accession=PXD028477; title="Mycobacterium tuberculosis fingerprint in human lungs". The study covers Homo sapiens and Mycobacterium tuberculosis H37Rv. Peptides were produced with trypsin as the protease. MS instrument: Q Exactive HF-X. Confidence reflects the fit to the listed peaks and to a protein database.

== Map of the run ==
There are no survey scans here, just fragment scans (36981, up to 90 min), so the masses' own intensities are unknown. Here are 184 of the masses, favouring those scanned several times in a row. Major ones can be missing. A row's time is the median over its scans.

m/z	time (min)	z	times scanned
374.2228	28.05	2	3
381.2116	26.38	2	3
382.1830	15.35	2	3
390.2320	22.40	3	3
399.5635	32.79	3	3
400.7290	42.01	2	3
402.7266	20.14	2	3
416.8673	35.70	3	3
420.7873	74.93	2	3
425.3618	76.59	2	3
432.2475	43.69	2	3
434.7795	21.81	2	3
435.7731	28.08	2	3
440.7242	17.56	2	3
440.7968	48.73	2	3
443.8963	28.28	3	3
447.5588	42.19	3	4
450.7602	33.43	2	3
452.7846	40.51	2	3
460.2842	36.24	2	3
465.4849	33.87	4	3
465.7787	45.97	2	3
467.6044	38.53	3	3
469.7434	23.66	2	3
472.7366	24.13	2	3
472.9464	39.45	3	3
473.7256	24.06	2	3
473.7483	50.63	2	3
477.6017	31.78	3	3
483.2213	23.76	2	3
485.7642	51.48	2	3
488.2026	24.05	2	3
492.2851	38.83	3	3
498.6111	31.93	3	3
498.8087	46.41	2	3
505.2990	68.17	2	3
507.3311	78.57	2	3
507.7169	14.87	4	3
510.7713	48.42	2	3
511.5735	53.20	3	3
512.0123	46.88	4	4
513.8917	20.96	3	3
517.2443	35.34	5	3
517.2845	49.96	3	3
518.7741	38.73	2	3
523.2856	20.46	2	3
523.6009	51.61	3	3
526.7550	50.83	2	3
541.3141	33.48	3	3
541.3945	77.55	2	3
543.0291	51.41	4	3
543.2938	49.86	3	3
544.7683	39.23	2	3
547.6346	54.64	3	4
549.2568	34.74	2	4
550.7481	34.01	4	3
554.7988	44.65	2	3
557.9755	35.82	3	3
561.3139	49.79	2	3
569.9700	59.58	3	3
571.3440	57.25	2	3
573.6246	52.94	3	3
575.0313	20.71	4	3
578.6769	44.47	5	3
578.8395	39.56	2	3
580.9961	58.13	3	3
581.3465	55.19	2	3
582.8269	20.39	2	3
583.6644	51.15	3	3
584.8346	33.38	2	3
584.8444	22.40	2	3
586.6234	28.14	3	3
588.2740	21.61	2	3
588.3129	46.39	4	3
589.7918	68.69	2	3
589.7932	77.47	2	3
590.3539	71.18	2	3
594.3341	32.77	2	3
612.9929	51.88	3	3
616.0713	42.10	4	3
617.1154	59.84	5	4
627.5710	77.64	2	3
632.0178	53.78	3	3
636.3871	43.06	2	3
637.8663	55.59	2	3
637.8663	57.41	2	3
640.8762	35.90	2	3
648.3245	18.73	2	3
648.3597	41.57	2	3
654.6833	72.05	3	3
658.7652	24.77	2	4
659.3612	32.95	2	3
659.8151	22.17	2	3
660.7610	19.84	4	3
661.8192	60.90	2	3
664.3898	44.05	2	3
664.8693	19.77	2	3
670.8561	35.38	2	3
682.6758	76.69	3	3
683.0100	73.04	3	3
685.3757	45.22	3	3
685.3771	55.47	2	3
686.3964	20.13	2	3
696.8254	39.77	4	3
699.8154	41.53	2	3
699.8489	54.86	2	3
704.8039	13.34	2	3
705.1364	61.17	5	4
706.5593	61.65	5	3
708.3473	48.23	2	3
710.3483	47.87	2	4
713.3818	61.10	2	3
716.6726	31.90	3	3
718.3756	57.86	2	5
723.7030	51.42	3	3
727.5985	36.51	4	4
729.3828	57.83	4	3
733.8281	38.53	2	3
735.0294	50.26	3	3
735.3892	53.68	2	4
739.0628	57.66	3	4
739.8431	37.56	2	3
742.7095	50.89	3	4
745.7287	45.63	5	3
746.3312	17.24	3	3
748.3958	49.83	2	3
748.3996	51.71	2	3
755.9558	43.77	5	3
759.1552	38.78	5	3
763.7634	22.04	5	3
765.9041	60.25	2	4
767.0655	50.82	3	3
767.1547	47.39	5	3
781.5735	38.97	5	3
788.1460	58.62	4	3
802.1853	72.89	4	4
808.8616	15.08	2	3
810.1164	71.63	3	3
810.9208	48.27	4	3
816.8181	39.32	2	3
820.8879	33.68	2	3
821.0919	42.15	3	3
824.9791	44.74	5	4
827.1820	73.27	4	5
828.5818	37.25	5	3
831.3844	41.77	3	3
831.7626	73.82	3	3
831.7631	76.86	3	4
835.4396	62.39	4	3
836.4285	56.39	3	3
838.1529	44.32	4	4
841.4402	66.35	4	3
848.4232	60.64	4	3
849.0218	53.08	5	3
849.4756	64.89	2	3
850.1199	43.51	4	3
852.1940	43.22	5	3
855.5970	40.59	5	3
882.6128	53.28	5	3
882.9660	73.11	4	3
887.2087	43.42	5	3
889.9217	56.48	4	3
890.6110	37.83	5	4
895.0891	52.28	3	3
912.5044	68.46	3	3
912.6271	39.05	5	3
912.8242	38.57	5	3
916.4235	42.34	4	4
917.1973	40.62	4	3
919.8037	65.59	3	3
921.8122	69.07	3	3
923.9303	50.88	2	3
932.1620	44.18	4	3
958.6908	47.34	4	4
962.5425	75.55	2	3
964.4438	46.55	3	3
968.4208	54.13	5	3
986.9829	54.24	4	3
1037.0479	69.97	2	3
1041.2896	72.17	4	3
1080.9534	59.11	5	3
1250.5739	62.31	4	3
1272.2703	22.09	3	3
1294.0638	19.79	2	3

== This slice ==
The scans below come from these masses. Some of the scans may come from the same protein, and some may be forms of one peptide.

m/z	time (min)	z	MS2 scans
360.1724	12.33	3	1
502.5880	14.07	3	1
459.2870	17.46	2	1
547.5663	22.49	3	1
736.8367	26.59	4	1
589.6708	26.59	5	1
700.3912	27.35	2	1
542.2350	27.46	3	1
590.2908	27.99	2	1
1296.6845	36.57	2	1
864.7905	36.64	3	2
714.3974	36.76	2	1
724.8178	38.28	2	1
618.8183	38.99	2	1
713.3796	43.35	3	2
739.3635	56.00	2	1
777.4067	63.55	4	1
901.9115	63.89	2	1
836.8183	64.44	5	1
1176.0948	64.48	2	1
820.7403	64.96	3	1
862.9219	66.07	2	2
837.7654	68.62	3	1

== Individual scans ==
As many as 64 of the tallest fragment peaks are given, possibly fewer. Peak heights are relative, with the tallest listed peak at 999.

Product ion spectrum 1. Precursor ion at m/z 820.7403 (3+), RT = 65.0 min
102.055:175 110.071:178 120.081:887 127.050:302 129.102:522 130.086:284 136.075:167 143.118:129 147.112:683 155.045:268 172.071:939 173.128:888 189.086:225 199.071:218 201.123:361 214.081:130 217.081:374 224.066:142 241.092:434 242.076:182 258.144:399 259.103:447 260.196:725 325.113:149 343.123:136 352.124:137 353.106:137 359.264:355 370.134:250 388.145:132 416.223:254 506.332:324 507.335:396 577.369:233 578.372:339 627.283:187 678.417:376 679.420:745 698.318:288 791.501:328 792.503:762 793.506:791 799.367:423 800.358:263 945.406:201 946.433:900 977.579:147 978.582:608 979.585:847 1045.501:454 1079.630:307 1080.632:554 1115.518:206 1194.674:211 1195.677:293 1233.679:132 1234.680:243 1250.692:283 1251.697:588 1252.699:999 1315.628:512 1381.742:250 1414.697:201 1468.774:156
Best hit: SLGISPFHEFAEVVFTAN[-17.0265]DSGPR 35%
Peak labels: y4 at 416.223, y8 at 800.358, b2 +SL at 201.123, b3 +G at 258.144, b12 at 1315.628, b13 +V at 1414.697, a2 at 173.128, immonium E at 102.055, immonium H at 110.071, immonium F at 120.081

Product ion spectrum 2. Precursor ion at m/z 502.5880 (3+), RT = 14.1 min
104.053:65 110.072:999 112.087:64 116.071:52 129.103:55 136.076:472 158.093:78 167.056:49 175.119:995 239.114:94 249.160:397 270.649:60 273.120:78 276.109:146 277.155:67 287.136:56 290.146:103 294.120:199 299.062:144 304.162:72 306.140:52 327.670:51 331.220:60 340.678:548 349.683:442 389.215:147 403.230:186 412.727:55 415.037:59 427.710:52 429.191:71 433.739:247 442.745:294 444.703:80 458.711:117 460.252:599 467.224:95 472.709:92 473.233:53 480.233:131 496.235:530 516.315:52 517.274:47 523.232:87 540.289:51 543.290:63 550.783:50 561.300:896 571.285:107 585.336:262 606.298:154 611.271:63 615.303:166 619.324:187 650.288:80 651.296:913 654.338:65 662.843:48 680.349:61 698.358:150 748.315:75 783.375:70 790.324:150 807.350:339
Best hit: YIETDPANRDRR 30%; or THGRNGTENINHR 5%
The fragments do not clearly separate these candidates.
Peak labels (top candidate): y1 +R at 175.119, y2 +R at 331.220, y7++ at 442.745, y9++ +TD at 550.783, y10++ +E at 615.303, b2 +YI at 277.155, y1-NH3 at 158.093, y7-H2O++ at 433.739, y10-H2O++ at 606.298, y11-H2O++ at 662.843, a2 at 249.160, immonium R-NH3 at 112.087, immonium Y at 136.076
Likely co-fragmented peptide: ERGHMLENHVER [z=3] - y2 at 304.162, y3 at 403.230, b4 at 480.233, y4 at 540.289, b5 at 611.271, y6 at 783.375

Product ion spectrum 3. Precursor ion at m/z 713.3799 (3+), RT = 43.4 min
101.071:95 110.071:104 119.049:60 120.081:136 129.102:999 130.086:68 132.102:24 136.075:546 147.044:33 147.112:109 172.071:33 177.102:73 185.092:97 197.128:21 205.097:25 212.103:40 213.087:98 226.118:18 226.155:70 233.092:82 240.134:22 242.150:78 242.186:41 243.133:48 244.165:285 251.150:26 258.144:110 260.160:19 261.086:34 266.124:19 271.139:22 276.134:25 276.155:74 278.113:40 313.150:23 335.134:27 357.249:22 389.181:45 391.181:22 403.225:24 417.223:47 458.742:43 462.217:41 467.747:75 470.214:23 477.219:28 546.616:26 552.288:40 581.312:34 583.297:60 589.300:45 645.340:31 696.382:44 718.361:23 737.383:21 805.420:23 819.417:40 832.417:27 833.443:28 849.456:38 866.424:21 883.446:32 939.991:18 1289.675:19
Best hit: GFQHLLHTLNQPNHQLQL 99%
Peak labels: y1 +L at 132.102, y2 +Q at 260.160, y7 at 849.456, b2 +GF at 205.097, b4 +QH at 470.214, b5 +L at 583.297, b6 +L at 696.382, b7 +H at 833.443, b7++ at 417.223, b8++ +T at 467.747, b10++ +LN at 581.312, b11 +Q at 1289.675, b11++ at 645.340, b14++ +PNH at 819.417, b15++ +Q at 883.446, b16++ +L at 939.991, y2-H2O at 242.150, y2-NH3 at 243.133, b8-H2O++ at 458.742, a2 at 177.102, internal-QPNH at 477.219, internal-PNHQLQ at 718.361, immonium Q at 101.071, immonium H at 110.071, immonium F at 120.081

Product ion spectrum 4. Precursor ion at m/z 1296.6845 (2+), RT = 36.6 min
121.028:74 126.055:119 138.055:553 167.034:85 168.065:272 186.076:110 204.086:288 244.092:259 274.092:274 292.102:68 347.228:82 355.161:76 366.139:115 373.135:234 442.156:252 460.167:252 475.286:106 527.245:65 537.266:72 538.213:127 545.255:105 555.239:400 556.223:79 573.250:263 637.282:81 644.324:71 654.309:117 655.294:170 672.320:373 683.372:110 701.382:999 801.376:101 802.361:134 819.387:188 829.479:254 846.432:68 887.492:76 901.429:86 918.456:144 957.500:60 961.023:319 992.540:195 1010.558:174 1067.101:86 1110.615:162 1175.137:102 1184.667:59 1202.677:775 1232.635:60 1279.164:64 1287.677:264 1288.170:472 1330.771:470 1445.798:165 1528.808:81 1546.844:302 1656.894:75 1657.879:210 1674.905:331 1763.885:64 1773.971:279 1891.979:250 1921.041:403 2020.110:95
Best hit: NEESLVFVQTDKPIYKPEQTVK 99%
Peak labels: y3 +TVK at 347.228, y4 +Q at 475.286, y6 +PE at 701.382, y7 +K at 829.479, y8 +Y at 992.540, y10 +PI at 1202.677, y11 +K at 1330.771, y12 +D at 1445.798, y13 +T at 1546.844, y14 +Q at 1674.905, y15 +V at 1773.971, y15++ at 887.492, y16 +F at 1921.041, y16++ at 961.023, y17 +V at 2020.110, y17++ at 1010.558, y18++ +L at 1067.101, y19++ +S at 1110.615, y20++ +E at 1175.137, b2 +NE at 244.092, b3 +E at 373.135, b4 +S at 460.167, b5 +L at 573.250, b6 +V at 672.320, b7 +F at 819.387, b8 +V at 918.456, b15 at 1763.885, b16 +K at 1891.979, y6-H2O at 683.372, y10-H2O at 1184.667, y14-H2O at 1656.894, y14-NH3 at 1657.879, b4-H2O at 442.156, b5-H2O at 555.239, b5-NH3 at 556.223, b6-H2O at 654.309, b6-NH3 at 655.294, b7-H2O at 801.376, b7-NH3 at 802.361, b8-NH3 at 901.429, a5 at 545.255, a6 at 644.324, prec-H2O++ at 1287.677, prec-NH3++ at 1288.170, internal-PEQ at 355.161

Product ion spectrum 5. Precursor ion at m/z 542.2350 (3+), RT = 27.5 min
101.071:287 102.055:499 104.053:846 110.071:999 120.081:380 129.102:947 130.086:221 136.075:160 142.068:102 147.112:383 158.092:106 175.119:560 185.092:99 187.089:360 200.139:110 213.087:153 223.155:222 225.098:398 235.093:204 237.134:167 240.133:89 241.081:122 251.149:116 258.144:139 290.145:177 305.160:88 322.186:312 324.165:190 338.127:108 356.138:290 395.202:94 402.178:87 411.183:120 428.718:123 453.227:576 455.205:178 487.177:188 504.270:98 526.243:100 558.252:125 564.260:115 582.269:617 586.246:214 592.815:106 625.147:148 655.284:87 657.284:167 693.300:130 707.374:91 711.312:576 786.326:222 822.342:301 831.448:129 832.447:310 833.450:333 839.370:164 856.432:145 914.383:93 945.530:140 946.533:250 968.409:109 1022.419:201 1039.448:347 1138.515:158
Best hit: MMSHVAEQEEMFR 99%
Peak labels: y1 +R at 175.119, y2 +F at 322.186, y3 +M at 453.227, y4 +E at 582.269, y5 +E at 711.312, y6 +Q at 839.370, y7 +E at 968.409, y8 +A at 1039.448, y9 +V at 1138.515, b4 at 487.177, b5 +V at 586.246, b6 +A at 657.284, b7 +E at 786.326, b8 +Q at 914.383, y1-NH3 at 158.092, y2-NH3 at 305.160, y4-H2O at 564.260, y5-H2O at 693.300, y6-NH3 at 822.342, y6-H2O++ at 411.183, y8-NH3 at 1022.419, a2 at 235.093, a5 at 558.252, internal-SH at 225.098, internal-HV at 237.134, internal-SHV at 324.165, internal-MSH-H2O at 338.127, internal-MSH at 356.138, internal-SHVA at 395.202, internal-MSHV at 455.205, immonium Q at 101.071, immonium E at 102.055, immonium M at 104.053, immonium H at 110.071, immonium F at 120.081

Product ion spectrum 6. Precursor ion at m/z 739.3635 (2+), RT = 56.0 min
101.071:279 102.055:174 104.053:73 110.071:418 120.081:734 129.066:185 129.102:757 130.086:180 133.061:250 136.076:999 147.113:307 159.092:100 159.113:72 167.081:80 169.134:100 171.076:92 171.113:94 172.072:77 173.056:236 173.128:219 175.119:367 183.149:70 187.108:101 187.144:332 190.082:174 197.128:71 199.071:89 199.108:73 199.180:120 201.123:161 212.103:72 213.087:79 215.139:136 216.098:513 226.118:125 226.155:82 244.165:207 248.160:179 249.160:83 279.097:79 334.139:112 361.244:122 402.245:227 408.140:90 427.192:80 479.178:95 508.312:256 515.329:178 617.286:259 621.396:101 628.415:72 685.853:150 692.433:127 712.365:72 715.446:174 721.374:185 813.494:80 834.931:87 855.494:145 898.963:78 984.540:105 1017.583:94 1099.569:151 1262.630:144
Best hit: TNYDEYAIFLTK 99%
Peak labels: y1 +K at 147.113, y2 +T at 248.160, y3 +L at 361.244, y4 +F at 508.312, y5 +I at 621.396, y6 +A at 692.433, y7 +Y at 855.494, y8 +E at 984.540, y9 +D at 1099.569, y10 +Y at 1262.630, b2 +TN at 216.098, y1-H2O at 129.102, y1-NH3 at 130.086, b2-NH3 at 199.071, internal-YDE at 408.140, internal-DEYA at 479.178, immonium E at 102.055, immonium F at 120.081, immonium Y at 136.076

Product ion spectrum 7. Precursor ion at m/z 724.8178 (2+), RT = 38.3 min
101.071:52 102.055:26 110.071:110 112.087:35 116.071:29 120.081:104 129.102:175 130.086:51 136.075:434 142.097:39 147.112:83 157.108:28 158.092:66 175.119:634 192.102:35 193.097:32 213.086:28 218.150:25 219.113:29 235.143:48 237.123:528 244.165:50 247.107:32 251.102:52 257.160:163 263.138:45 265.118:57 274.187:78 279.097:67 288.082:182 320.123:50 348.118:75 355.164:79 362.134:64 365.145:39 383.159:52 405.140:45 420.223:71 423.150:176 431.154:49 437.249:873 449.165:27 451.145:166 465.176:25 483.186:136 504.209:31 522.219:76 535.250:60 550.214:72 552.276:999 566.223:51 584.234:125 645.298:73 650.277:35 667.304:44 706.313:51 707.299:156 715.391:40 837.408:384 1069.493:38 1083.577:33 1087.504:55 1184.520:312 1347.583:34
Best hit: TYD[-18.0106]SYLGDDYVR 90%
Peak labels: y1 +R at 175.119, y2 +V at 274.187, y3 +Y at 437.249, y4 +D at 552.276, y5 +D at 667.304, y7 +LG at 837.408, y9 +SY at 1087.504, y10 +D[-18.0106] at 1184.520, y11 +Y at 1347.583, b2 +TY at 265.118, b3 +D[-18.0106] at 362.134, b4 +S at 449.165, y1-H2O at 157.108, y1-NH3 at 158.092, y2-NH3 at 257.160, y3-NH3 at 420.223, y4-NH3 at 535.250, y5-NH3 at 650.277, y6-H2O at 706.313, y9-H2O at 1069.493, b2-H2O at 247.107, b4-H2O at 431.154, b6-H2O at 707.299, a2 at 237.123, internal-YV-CO at 235.143, internal-SY at 251.102, internal-YV at 263.138, internal-DY at 279.097, internal-GDD at 288.082, internal-YD[-18.0106]S at 348.118, internal-GDDY at 451.145, immonium R-NH3 at 112.087, immonium Y at 136.075

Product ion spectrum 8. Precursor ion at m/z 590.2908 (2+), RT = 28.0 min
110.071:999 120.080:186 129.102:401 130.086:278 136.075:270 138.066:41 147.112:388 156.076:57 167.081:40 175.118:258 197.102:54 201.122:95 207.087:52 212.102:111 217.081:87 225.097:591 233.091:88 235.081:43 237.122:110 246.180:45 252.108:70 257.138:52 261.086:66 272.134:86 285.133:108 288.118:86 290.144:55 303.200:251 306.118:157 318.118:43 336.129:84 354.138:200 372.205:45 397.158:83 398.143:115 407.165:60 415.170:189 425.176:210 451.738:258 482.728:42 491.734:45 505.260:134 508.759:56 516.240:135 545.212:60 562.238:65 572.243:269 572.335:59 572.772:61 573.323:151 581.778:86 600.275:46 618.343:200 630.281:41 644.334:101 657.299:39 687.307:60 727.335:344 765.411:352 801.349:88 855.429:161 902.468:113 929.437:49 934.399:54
Best hit: YNHFISDGVK 99%
Peak labels: y1 +K at 147.112, y2 +V at 246.180, y3 +G at 303.200, y5 +SD at 505.260, y6 +I at 618.343, y7 +F at 765.411, y8 +H at 902.468, y8++ at 451.738, y9++ +N at 508.759, b3 +YNH at 415.170, b4 +F at 562.238, b8 at 934.399, y1-H2O at 129.102, y1-NH3 at 130.086, b2-NH3 at 261.086, b3-H2O at 397.158, b3-NH3 at 398.143, b4-NH3 at 545.212, prec-NH3++ at 581.778, internal-IS at 201.122, internal-NH at 252.108, internal-HF-CO at 257.138, internal-HF at 285.133, immonium H at 110.071, immonium F at 120.080, immonium Y at 136.075

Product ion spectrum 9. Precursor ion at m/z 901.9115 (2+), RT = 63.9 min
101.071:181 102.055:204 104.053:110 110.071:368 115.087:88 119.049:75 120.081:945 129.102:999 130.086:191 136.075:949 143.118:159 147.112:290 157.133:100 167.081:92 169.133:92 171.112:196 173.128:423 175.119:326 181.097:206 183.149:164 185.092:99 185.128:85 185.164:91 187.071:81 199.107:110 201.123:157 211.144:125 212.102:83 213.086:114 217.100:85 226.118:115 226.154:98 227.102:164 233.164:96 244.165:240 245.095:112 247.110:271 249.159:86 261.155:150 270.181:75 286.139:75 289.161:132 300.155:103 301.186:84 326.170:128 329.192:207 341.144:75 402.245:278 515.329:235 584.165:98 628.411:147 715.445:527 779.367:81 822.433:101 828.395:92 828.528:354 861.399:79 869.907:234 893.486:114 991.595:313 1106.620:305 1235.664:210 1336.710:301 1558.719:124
Best hit: M[+15.9949]PC[+119.0041]TEDYLSLILNR 90%
Peak labels: y1 +R at 175.119, y2 +N at 289.161, y3 +L at 402.245, y4 +I at 515.329, y5 +L at 628.411, y6 +S at 715.445, y7 +L at 828.528, y8 +Y at 991.595, y9 +D at 1106.620, y10 +E at 1235.664, y11 +T at 1336.710, y12 +C[+119.0041] at 1558.719, y13++ +P at 828.395, b2 +M[+15.9949]P at 245.095, b2-CH4SO at 181.097, a2 at 217.100, prec-CH4SO++ at 869.907, immonium E at 102.055, immonium M at 104.053, immonium Y at 136.075

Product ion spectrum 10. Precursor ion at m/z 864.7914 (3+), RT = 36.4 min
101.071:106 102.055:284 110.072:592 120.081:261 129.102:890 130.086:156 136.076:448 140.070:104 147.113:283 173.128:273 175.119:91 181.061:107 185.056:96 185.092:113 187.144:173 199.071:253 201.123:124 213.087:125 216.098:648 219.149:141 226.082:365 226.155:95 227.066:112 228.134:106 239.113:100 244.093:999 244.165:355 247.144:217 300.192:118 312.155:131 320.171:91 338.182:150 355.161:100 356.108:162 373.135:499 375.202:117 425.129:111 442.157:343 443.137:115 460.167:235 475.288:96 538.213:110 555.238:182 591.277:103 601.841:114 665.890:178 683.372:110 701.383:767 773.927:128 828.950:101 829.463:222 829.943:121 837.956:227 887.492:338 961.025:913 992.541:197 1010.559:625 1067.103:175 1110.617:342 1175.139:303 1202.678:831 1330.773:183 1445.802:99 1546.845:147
Same neutral mass as scan 4, at another charge and at about the same time. Recurring here: scan 4's y12, y13, y15++, y16++, y17++, y18++, y19++ and y20++.
Best hit: NEESLVFVQTDKPIYKPEQTVK 99%
Peak labels: y1 +K at 147.113, y4 +QTV at 475.288, y6 +PE at 701.383, y8 +YK at 992.541, y10 +PI at 1202.678, y10++ at 601.841, y11 +K at 1330.773, y11++ at 665.890, y12 +D at 1445.802, y13 +T at 1546.845, y13++ at 773.927, y14++ +Q at 837.956, y15++ +V at 887.492, y16++ +F at 961.025, y17++ +V at 1010.559, y18++ +L at 1067.103, y19++ +S at 1110.617, y20++ +E at 1175.139, b2 +NE at 244.093, b3 +E at 373.135, b4 +S at 460.167, y1-H2O at 129.102, y1-NH3 at 130.086, y6-H2O at 683.372, y14-H2O++ at 828.950, b2-H2O at 226.082, b2-NH3 at 227.066, b3-NH3 at 356.108, b4-H2O at 442.157, b4-NH3 at 443.137, b5-H2O at 555.238, a2 at 216.098, internal-SL-CO at 173.128, internal-SL at 201.123, internal-VF-CO at 219.149, internal-KP at 226.155, internal-VQ at 228.134, internal-VF at 247.144, internal-SLV at 300.192, internal-PEQ at 355.161, internal-FVQ at 375.202, immonium Q at 101.071, immonium E at 102.055, immonium F at 120.081, immonium Y at 136.076

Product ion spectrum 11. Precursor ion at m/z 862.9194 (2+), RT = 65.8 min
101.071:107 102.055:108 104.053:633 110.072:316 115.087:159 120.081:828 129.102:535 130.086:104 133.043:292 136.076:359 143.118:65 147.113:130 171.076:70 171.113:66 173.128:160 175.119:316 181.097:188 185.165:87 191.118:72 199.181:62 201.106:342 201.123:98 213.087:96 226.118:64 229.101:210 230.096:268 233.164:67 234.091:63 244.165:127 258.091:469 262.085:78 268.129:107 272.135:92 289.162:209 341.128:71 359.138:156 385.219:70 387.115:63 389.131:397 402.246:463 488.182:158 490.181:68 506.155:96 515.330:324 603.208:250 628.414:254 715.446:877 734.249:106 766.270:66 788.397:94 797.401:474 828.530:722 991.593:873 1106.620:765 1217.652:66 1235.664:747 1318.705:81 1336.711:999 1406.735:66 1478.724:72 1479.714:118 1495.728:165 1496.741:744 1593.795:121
Against scan 9, the neutral mass is about 77.98 Da lighter. Recurring here: scan 9's y4, y5, y6, y7, y8, y9, y10 and y11.
Best hit: MPC[+57.0215]TEDYLSLILNR 99%
Peak labels: y1 +R at 175.119, y2 +N at 289.162, y3 +L at 402.246, y4 +I at 515.330, y5 +L at 628.414, y6 +S at 715.446, y7 +L at 828.530, y8 +Y at 991.593, y9 +D at 1106.620, y10 +E at 1235.664, y11 +T at 1336.711, y12 +C[+57.0215] at 1496.741, y13 +P at 1593.795, y13++ at 797.401, b2 +MP at 229.101, b3 +C[+57.0215] at 389.131, b4 +T at 490.181, b6 +ED at 734.249, y2-NH3 at 272.135, y3-NH3 at 385.219, y10-H2O at 1217.652, y11-H2O at 1318.705, y12-H2O at 1478.724, y12-NH3 at 1479.714, y13-H2O++ at 788.397, a2 at 201.106, internal-LS-CO at 173.128, internal-LS at 201.123, internal-PC[+57.0215]-CO at 230.096, internal-C[+57.0215]T-CO at 234.091, internal-PC[+57.0215] at 258.091, internal-C[+57.0215]T at 262.085, internal-PC[+57.0215]T-H2O at 341.128, internal-PC[+57.0215]T at 359.138, internal-PC[+57.0215]TE at 488.182, internal-C[+57.0215]TED at 506.155, internal-PC[+57.0215]TED at 603.208, internal-PC[+57.0215]TEDY at 766.270, immonium E at 102.055, immonium M at 104.053, immonium C(cam) at 133.043, immonium Y at 136.076

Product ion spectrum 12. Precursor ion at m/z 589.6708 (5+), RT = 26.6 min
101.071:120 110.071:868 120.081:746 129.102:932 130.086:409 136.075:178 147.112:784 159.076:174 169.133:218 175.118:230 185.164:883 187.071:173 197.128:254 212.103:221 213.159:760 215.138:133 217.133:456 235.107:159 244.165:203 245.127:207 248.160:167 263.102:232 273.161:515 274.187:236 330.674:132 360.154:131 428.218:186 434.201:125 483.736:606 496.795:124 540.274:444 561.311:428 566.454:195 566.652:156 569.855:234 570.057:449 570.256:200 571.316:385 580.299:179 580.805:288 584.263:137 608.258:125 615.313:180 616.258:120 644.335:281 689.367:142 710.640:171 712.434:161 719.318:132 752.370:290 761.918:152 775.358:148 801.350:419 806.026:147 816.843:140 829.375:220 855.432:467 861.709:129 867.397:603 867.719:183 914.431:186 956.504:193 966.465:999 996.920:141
Best hit: VPFDAATLHTSTAMAAQHGM[+15.9949]DDDGRGQK 55%; or VPFDAATLHTSTAM[+15.9949]AAQHGMDDDGRGQK 30%
The doubt is over which residue is modified.
Peak labels (top candidate): y1 +K at 147.112, y5++ at 273.161, y6++ +D at 330.674, y11++ at 616.258, y15++ at 816.843, y19++ at 996.920, y20+++ +H at 710.640, y24+++ at 829.375, y25+++ +D at 867.719, y27^5 +PF at 569.855, b2 +VP at 197.128, y1-H2O at 129.102, y1-NH3 at 130.086, y11-CH4SO++ at 584.263, a2 at 169.133, internal-PFD at 360.154, immonium Q at 101.071, immonium H at 110.071, immonium F at 120.081, y27^5 isotope at 570.057, y27^5 2nd isotope at 570.256
Likely co-fragmented peptide: VLVDHFGYTK [z=2] - b2 at 213.159, y2 at 248.160, y5 at 615.313, y6 at 752.370, y7 at 867.397, y8 at 966.465

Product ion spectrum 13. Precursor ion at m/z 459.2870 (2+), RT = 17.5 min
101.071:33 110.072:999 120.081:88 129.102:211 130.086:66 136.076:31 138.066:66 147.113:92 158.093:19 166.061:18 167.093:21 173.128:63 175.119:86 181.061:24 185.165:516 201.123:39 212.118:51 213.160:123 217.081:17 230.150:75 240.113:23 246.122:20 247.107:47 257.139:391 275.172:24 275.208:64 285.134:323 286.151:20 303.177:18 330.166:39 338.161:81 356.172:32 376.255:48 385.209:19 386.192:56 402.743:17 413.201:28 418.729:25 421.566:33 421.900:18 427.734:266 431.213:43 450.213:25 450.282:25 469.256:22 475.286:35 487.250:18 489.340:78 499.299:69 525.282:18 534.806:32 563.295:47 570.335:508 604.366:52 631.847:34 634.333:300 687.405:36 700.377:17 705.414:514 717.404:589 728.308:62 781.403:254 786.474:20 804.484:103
Best hit: LVTEVTKK 99%
Peak labels: y1 +K at 147.113, y2 +K at 275.208, y3 +T at 376.255, y5 +EV at 604.366, y6 +T at 705.414, y7 +V at 804.484, y7++ at 402.743, b2 +LV at 213.160, y1-H2O at 129.102, y1-NH3 at 130.086, y6-H2O at 687.405, y7-H2O at 786.474, a2 at 185.165, prec-H2O++ at 450.282, internal-VTE at 330.166, internal-TEVT at 431.213

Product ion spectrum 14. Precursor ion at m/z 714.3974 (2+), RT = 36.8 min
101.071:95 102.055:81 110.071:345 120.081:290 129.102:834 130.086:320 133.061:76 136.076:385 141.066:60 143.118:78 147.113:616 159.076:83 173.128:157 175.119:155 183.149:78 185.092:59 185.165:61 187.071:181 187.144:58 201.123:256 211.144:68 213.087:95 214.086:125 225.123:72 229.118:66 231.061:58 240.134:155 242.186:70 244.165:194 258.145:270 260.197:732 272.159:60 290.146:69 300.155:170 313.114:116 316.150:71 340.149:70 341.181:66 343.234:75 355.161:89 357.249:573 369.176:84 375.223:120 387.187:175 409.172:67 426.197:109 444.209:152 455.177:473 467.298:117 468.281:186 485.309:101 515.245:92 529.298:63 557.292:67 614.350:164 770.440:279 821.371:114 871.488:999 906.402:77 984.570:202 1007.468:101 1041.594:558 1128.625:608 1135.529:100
Best hit: ADLSGITK[+27.9949]EQPLK 90%
Peak labels: y1 +K at 147.113, y2 +L at 260.197, y3 +P at 357.249, y4 +Q at 485.309, y5 +E at 614.350, y6 +K[+27.9949] at 770.440, y7 +T at 871.488, y8 +I at 984.570, y9 +G at 1041.594, y10 +S at 1128.625, b2 +AD at 187.071, b3 +L at 300.155, b4 +S at 387.187, b5 +G at 444.209, b6 +I at 557.292, y1-H2O at 129.102, y1-NH3 at 130.086, y2-H2O at 242.186, y4-H2O at 467.298, y4-NH3 at 468.281, b4-H2O at 369.176, b5-H2O at 426.197, a2 at 159.076, a3 at 272.159, a6 at 529.298, internal-LS-CO at 173.128, internal-PL-CO at 183.149, internal-LS at 201.123, internal-PL at 211.144, internal-DL at 229.118, internal-TK[+27.9949]-H2O at 240.134, internal-TK[+27.9949] at 258.145, internal-DLS at 316.150, internal-EQP at 355.161, internal-TK[+27.9949]EQ at 515.245, immonium Q at 101.071, immonium E at 102.055

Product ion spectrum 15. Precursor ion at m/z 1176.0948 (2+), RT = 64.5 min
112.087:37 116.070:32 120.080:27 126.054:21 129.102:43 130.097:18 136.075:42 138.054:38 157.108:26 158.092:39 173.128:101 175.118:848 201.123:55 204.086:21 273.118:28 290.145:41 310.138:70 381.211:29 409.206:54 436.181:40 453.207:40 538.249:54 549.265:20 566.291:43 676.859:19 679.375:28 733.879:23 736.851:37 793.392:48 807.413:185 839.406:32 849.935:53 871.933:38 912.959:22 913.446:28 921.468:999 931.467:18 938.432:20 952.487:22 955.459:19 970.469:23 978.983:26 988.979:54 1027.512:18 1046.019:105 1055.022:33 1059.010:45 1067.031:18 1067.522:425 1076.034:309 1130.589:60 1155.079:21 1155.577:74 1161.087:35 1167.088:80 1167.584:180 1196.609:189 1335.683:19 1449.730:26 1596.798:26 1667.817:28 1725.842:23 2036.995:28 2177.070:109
Best hit: SLPPDVEFNRPFLC[+57.0215]ILYDR 99%
Peak labels: y1 +R at 175.118, y2 +D at 290.145, y3 +Y at 453.207, y4 +L at 566.291, y5 +I at 679.375, y6 +C[+57.0215] at 839.406, y7 +L at 952.487, y9 +PF at 1196.609, y10++ +R at 676.859, y11++ +N at 733.879, y12++ +F at 807.413, y13++ +E at 871.933, y14++ +V at 921.468, y15++ +D at 978.983, y16++ +P at 1027.512, y17++ +P at 1076.034, b2 +SL at 201.123, b10 at 1155.577, b18 at 2177.070, y1-H2O at 157.108, y1-NH3 at 158.092, y2-NH3 at 273.118, y3-NH3 at 436.181, y4-NH3 at 549.265, y10-NH3 at 1335.683, y11-NH3 at 1449.730, y12-NH3 at 1596.798, y13-NH3 at 1725.842, y14-NH3++ at 912.959, y15-NH3++ at 970.469, y16-NH3 at 2036.995, y17-H2O++ at 1067.031, y17-NH3++ at 1067.522, a2 at 173.128, prec-H2O++ at 1167.088, prec-NH3++ at 1167.584, internal-PPD at 310.138, internal-PPDV at 409.206, internal-PPDVE at 538.249, immonium R-NH3 at 112.087, immonium F at 120.080, immonium Y at 136.075

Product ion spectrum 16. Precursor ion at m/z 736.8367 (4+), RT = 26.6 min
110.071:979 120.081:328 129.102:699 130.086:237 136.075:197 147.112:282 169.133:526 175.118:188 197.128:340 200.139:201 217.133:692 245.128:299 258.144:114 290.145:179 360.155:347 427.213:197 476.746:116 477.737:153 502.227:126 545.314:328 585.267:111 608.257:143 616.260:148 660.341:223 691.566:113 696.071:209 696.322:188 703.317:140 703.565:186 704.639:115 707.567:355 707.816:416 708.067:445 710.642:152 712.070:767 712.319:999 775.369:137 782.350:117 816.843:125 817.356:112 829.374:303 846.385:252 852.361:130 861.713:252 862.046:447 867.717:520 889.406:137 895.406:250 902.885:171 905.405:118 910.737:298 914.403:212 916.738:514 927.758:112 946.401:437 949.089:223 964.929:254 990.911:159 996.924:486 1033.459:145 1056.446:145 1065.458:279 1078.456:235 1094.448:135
Best hit: VPFDAATLHTSTAM[+15.9949]AAQHGMDDDGRGQK 85%; or VPFDAATLHTSTAMAAQHGM[+15.9949]DDDGRGQK 10%
The doubt is over which residue is modified.
Peak labels (top candidate): y1 +K at 147.112, y5 at 545.314, y6 +D at 660.341, y7 +D at 775.369, y10 +GMD at 1078.456, y10+++ at 360.155, y11++ +H at 608.257, y15++ at 816.843, y16++ +A at 852.361, y17++ +T at 902.885, y18++ +S at 946.401, y19++ +T at 996.924, y20++ +H at 1065.458, y20+++ at 710.642, y24+++ at 829.374, y25+++ +D at 867.717, y26+++ +F at 916.738, y27+++ +P at 949.089, y27++++ at 712.070, b2 +VP at 197.128, b9++ at 476.746, y1-H2O at 129.102, y1-NH3 at 130.086, y2-NH3 at 258.144, y18-CH4SO++ at 914.403, y19-CH4SO++ at 964.929, y20-CH4SO++ at 1033.459, y20-H2O++ at 1056.446, a2 at 169.133, internal-PF-CO at 217.133, internal-PF at 245.128, internal-PFDAA at 502.227, immonium H at 110.071, immonium F at 120.081, y27++++ isotope at 712.319

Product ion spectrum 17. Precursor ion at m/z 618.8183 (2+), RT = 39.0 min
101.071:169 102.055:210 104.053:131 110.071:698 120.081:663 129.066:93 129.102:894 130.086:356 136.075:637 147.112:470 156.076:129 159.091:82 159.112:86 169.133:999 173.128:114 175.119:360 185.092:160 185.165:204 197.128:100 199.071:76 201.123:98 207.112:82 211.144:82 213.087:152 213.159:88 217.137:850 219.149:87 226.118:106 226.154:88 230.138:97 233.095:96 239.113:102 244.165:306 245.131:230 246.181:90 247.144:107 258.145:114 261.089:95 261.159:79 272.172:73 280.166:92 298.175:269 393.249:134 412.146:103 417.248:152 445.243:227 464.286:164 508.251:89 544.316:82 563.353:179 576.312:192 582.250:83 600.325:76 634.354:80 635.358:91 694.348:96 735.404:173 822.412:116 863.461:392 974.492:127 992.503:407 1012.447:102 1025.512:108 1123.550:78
Best hit: LMEGAGDVAFVK 99%
Peak labels: y1 +K at 147.112, y2 +V at 246.181, y3 +F at 393.249, y4 +A at 464.286, y5 +V at 563.353, y7 +GD at 735.404, y9 +GA at 863.461, y10 +E at 992.503, y11 +M at 1123.550, b2 +LM at 245.131, y1-H2O at 129.102, y1-NH3 at 130.086, y10-H2O at 974.492, a2 at 217.137, internal-VAFV at 417.248, immonium E at 102.055, immonium M at 104.053, immonium F at 120.081

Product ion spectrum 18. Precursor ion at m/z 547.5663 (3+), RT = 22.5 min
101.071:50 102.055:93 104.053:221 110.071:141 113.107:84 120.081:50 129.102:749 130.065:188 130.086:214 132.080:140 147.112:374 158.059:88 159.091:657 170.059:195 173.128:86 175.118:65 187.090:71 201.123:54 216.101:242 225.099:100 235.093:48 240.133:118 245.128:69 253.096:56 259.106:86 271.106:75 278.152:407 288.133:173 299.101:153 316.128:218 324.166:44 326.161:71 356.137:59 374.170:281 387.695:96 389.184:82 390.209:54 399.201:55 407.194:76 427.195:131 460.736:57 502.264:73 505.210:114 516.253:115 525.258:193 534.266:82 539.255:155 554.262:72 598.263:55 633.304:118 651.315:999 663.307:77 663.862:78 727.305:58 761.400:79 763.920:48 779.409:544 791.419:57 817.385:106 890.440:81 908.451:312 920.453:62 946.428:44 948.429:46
Best hit: MMSHVAEQEEM[+15.9949]FR 40%
Peak labels: y1 +R at 175.118, y4 +EM[+15.9949]F at 598.263, y5 +E at 727.305, y4-CH4SO at 534.266, y5-CH4SO at 663.307, a2 at 235.093, immonium Q at 101.071, immonium E at 102.055, immonium M at 104.053, immonium H at 110.071, immonium F at 120.081

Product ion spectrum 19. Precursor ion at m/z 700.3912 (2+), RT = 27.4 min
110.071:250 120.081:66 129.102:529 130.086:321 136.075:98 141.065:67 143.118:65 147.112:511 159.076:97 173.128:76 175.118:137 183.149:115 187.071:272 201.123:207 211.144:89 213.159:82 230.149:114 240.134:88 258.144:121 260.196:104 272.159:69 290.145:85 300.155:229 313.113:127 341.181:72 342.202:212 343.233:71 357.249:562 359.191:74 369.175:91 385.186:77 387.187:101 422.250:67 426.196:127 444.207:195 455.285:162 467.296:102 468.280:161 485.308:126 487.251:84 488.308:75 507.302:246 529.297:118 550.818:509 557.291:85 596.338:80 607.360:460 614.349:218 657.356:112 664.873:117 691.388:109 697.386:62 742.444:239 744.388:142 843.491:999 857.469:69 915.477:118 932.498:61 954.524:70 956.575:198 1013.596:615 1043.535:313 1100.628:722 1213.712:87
Compared with scan 14, this peptide measures about 28.01 Da lighter. The peaks in common include scan 14's b4, b5, b6, y1, y2, y3, y4 and y5. Moved by the same mass: scan 14's y6 to 742.444, y7 to 843.491, y8 to 956.575, y9 to 1013.596, y10 to 1100.628.
Best hit: ADLSGITKEQPLK 99%
Peak labels: y1 +K at 147.112, y2 +L at 260.196, y3 +P at 357.249, y4 +Q at 485.308, y5 +E at 614.349, y6 +K at 742.444, y7 +T at 843.491, y7++ at 422.250, y8 +I at 956.575, y9 +G at 1013.596, y9++ at 507.302, y10 +S at 1100.628, y10++ at 550.818, y11 +L at 1213.712, y11++ at 607.360, y12++ +D at 664.873, b2 +AD at 187.071, b3 +L at 300.155, b4 +S at 387.187, b5 +G at 444.207, b6 +I at 557.291, b9 +TKE at 915.477, b10 +Q at 1043.535, y1-H2O at 129.102, y1-NH3 at 130.086, y4-H2O at 467.296, y4-NH3 at 468.280, y5-H2O at 596.338, b4-H2O at 369.175, b5-H2O at 426.196, a2 at 159.076, a3 at 272.159, a4 at 359.191, a6 at 529.297, prec-H2O++ at 691.388, internal-LS-CO at 173.128, internal-PL-CO at 183.149, internal-LS at 201.123, internal-PL at 211.144, internal-TK at 230.149, internal-KE-H2O at 240.134, internal-KE at 258.144, internal-ITK at 343.233, internal-TKEQ at 487.251

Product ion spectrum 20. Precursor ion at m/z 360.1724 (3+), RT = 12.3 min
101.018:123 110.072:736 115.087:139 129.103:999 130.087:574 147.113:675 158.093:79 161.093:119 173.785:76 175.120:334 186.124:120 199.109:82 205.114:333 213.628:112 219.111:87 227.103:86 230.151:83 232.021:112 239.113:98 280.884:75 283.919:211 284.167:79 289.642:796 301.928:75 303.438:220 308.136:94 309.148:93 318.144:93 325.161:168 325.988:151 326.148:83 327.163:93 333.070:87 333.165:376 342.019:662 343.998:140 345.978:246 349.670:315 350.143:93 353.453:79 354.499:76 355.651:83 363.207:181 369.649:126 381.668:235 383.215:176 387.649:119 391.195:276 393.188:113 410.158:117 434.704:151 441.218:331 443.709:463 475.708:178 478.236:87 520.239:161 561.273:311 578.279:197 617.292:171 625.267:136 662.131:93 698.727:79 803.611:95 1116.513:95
Best hit: KTSHM[+15.9949]DCIK 99%
Peak labels: y1 +K at 147.113, y3 +CI at 363.207, y4 +D at 478.236, y5 +M[+15.9949] at 625.267, y6++ +H at 381.668, y8++ +TS at 475.708, b2 +KT at 230.151, b7++ at 410.158, y1-H2O at 129.103, y1-NH3 at 130.087, y5-CH4SO at 561.273, y6-CH4SO++ at 349.670, y8-CH4SO++ at 443.709, b4-NH3++ at 219.111, b6-NH3++ at 350.143, prec-NH3+++ at 354.499, internal-TSH-H2O at 308.136, internal-TSH at 326.148, immonium H at 110.072

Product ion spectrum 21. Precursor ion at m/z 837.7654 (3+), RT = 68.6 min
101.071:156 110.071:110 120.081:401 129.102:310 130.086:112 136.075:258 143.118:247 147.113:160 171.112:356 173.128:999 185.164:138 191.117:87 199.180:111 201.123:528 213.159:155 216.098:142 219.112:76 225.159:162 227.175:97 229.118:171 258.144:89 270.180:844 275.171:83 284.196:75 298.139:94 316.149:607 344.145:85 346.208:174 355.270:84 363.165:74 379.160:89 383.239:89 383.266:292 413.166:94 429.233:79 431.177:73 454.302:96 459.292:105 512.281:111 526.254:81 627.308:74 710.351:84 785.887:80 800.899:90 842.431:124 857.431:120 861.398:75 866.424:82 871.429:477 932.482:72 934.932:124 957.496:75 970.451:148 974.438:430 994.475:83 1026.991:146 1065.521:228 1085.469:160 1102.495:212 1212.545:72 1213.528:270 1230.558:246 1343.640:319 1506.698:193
Best hit: SLDLDSIIAEVK[+162.0528]AQYEDIAQK 35%
Peak labels: y1 +K at 147.113, y2 +Q at 275.171, y3 +A at 346.208, y4 +I at 459.292, y7 +YED at 866.424, y8 +Q at 994.475, y9 +A at 1065.521, b2 +SL at 201.123, b3 +D at 316.149, b4 +L at 429.233, b17++ at 1026.991, y1-H2O at 129.102, y1-NH3 at 130.086, y2-NH3 at 258.144, y15-NH3++ at 932.482, b3-H2O at 298.139, b5-H2O at 526.254, a2 at 173.128, internal-DLD at 344.145, internal-AQY at 363.165, internal-DLDS at 431.177, immonium Q at 101.071, immonium Y at 136.075

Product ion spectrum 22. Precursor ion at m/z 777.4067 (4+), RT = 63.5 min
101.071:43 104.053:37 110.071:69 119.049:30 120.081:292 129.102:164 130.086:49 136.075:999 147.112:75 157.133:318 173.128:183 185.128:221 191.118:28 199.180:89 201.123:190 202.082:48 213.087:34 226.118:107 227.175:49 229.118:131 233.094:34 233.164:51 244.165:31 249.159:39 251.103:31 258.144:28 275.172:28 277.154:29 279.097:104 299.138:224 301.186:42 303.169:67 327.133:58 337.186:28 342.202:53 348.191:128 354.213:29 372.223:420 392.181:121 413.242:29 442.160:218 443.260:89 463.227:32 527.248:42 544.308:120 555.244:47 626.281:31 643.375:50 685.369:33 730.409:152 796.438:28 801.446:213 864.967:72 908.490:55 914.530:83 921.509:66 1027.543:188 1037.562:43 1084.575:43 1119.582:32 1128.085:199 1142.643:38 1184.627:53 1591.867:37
Best hit: ALYYDLISNPDIHGTYKDLLASVTAPQK 99%
Peak labels: y1 +K at 147.112, y2 +Q at 275.172, y3 +P at 372.223, y4 +A at 443.260, y5 +T at 544.308, y6 +V at 643.375, y7 +S at 730.409, y8 +A at 801.446, y9 +L at 914.530, y11 +DL at 1142.643, y15 at 1591.867, y15++ at 796.438, y16++ +H at 864.967, y17++ +I at 921.509, y19++ +PD at 1027.543, y19+++ at 685.369, y20++ +N at 1084.575, y21++ +S at 1128.085, y22++ +I at 1184.627, b2 +AL at 185.128, b3 +Y at 348.191, b5 +YD at 626.281, y1-H2O at 129.102, y1-NH3 at 130.086, y2-NH3 at 258.144, y3-H2O at 354.213, y21-NH3++ at 1119.582, a2 at 157.133, internal-IS-CO at 173.128, internal-LI-CO at 199.180, internal-IS at 201.123, internal-SN at 202.082, internal-PD at 213.087, internal-PQ at 226.118, internal-LI at 227.175, internal-DL at 229.118, internal-LY-CO at 249.159, internal-YD-CO at 251.103, internal-LY at 277.154, internal-YD at 279.097, internal-YY-CO at 299.138, internal-YY at 327.133, internal-DLI at 342.202, internal-YDL at 392.181, internal-DLLA at 413.242, internal-YYD at 442.160, internal-PDIH at 463.227, internal-LYYD at 555.244, immonium Q at 101.071, immonium H at 110.071, immonium Y at 136.075

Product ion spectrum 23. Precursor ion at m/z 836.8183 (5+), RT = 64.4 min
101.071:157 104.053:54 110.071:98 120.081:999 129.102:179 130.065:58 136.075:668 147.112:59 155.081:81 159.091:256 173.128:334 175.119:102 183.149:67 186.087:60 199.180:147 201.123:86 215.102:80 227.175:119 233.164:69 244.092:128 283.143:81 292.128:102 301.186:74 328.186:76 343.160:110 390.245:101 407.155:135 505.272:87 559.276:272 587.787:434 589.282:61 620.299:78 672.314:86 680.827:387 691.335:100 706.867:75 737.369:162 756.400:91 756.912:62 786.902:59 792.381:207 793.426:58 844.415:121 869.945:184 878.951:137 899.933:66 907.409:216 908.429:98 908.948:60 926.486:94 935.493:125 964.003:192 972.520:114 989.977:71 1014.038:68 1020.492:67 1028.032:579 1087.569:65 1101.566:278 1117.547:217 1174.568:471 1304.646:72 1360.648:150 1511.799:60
Best hit: LLLQNTDRFSSHVSGTLGQFYQDVLWGPLDTADDSKR 99%
Peak labels: y1 +R at 175.119, y3 +SK at 390.245, y4 +D at 505.272, y5 +D at 620.299, y6 +A at 691.335, y7 +T at 792.381, y8 +D at 907.409, y9 +L at 1020.492, y10 +P at 1117.547, y10++ at 559.276, y11 +G at 1174.568, y11++ at 587.787, y12 +W at 1360.648, y12++ at 680.827, y13++ +L at 737.369, y14++ +V at 786.902, y15++ +D at 844.415, y17++ +YQ at 989.977, b2 +LL at 227.175, b12++ at 706.867, b13 +V at 1511.799, b13++ at 756.400, b16++ +SGT at 878.951, b17++ +L at 935.493, b18++ +G at 964.003, b19++ +Q at 1028.032, b20++ +F at 1101.566, b23++ +YQD at 1304.646, y12-NH3++ at 672.314, y16-NH3++ at 899.933, b16-H2O++ at 869.945, b17-H2O++ at 926.486, a2 at 199.180, internal-GP at 155.081, internal-GQ at 186.087, internal-DV at 215.102, internal-QD at 244.092, internal-YQ at 292.128, internal-DVL at 328.186, internal-QDV at 343.160, internal-YQD at 407.155, immonium Q at 101.071, immonium H at 110.071, immonium F at 120.081, immonium Y at 136.075, immonium W at 159.091

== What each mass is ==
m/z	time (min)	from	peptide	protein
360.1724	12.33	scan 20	KTSHM[+15.9949]DCIK	-
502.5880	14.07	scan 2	YIETDPANRDRR (only a guess)	-
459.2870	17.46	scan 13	LVTEVTKK	AMBP
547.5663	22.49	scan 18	MMSHVAEQEEM[+15.9949]FR (only a guess)	-
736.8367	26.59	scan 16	VPFDAATLHTSTAM[+15.9949]AAQHGMDDDGRGQK (site uncertain)	-
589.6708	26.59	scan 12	VPFDAATLHTSTAMAAQHGM[+15.9949]DDDGRGQK (site uncertain)	-
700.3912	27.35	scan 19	ADLSGITKEQPLK	-
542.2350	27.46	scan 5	MMSHVAEQEEMFR	-
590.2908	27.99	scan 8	YNHFISDGVK	-
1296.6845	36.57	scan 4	NEESLVFVQTDKPIYKPEQTVK	-
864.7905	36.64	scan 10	NEESLVFVQTDKPIYKPEQTVK	-
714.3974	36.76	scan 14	ADLSGITK[+27.9949]EQPLK	-
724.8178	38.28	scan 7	TYD[-18.0106]SYLGDDYVR	-
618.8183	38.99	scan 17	LMEGAGDVAFVK	-
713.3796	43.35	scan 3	GFQHLLHTLNQPNHQLQL	-
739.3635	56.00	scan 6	TNYDEYAIFLTK	AMBP
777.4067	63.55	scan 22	ALYYDLISNPDIHGTYKDLLASVTAPQK	-
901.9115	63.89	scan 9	M[+15.9949]PC[+119.0041]TEDYLSLILNR	-
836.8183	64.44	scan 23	LLLQNTDRFSSHVSGTLGQFYQDVLWGPLDTADDSKR	-
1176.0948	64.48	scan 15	SLPPDVEFNRPFLC[+57.0215]ILYDR	-
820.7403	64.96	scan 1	SLGISPFHEFAEVVFTAN[-17.0265]DSGPR (only a guess)	-
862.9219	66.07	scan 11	MPC[+57.0215]TEDYLSLILNR	-
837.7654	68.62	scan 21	SLDLDSIIAEVK[+162.0528]AQYEDIAQK (only a guess)	KRT1 (or a close relative), if the peptide is right

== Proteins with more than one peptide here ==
- Scans 6 and 13: 2 peptides of Protein AMBP (AMBP, P02760). These scans cover residues 125-136 and 220-227 of its 352 residues.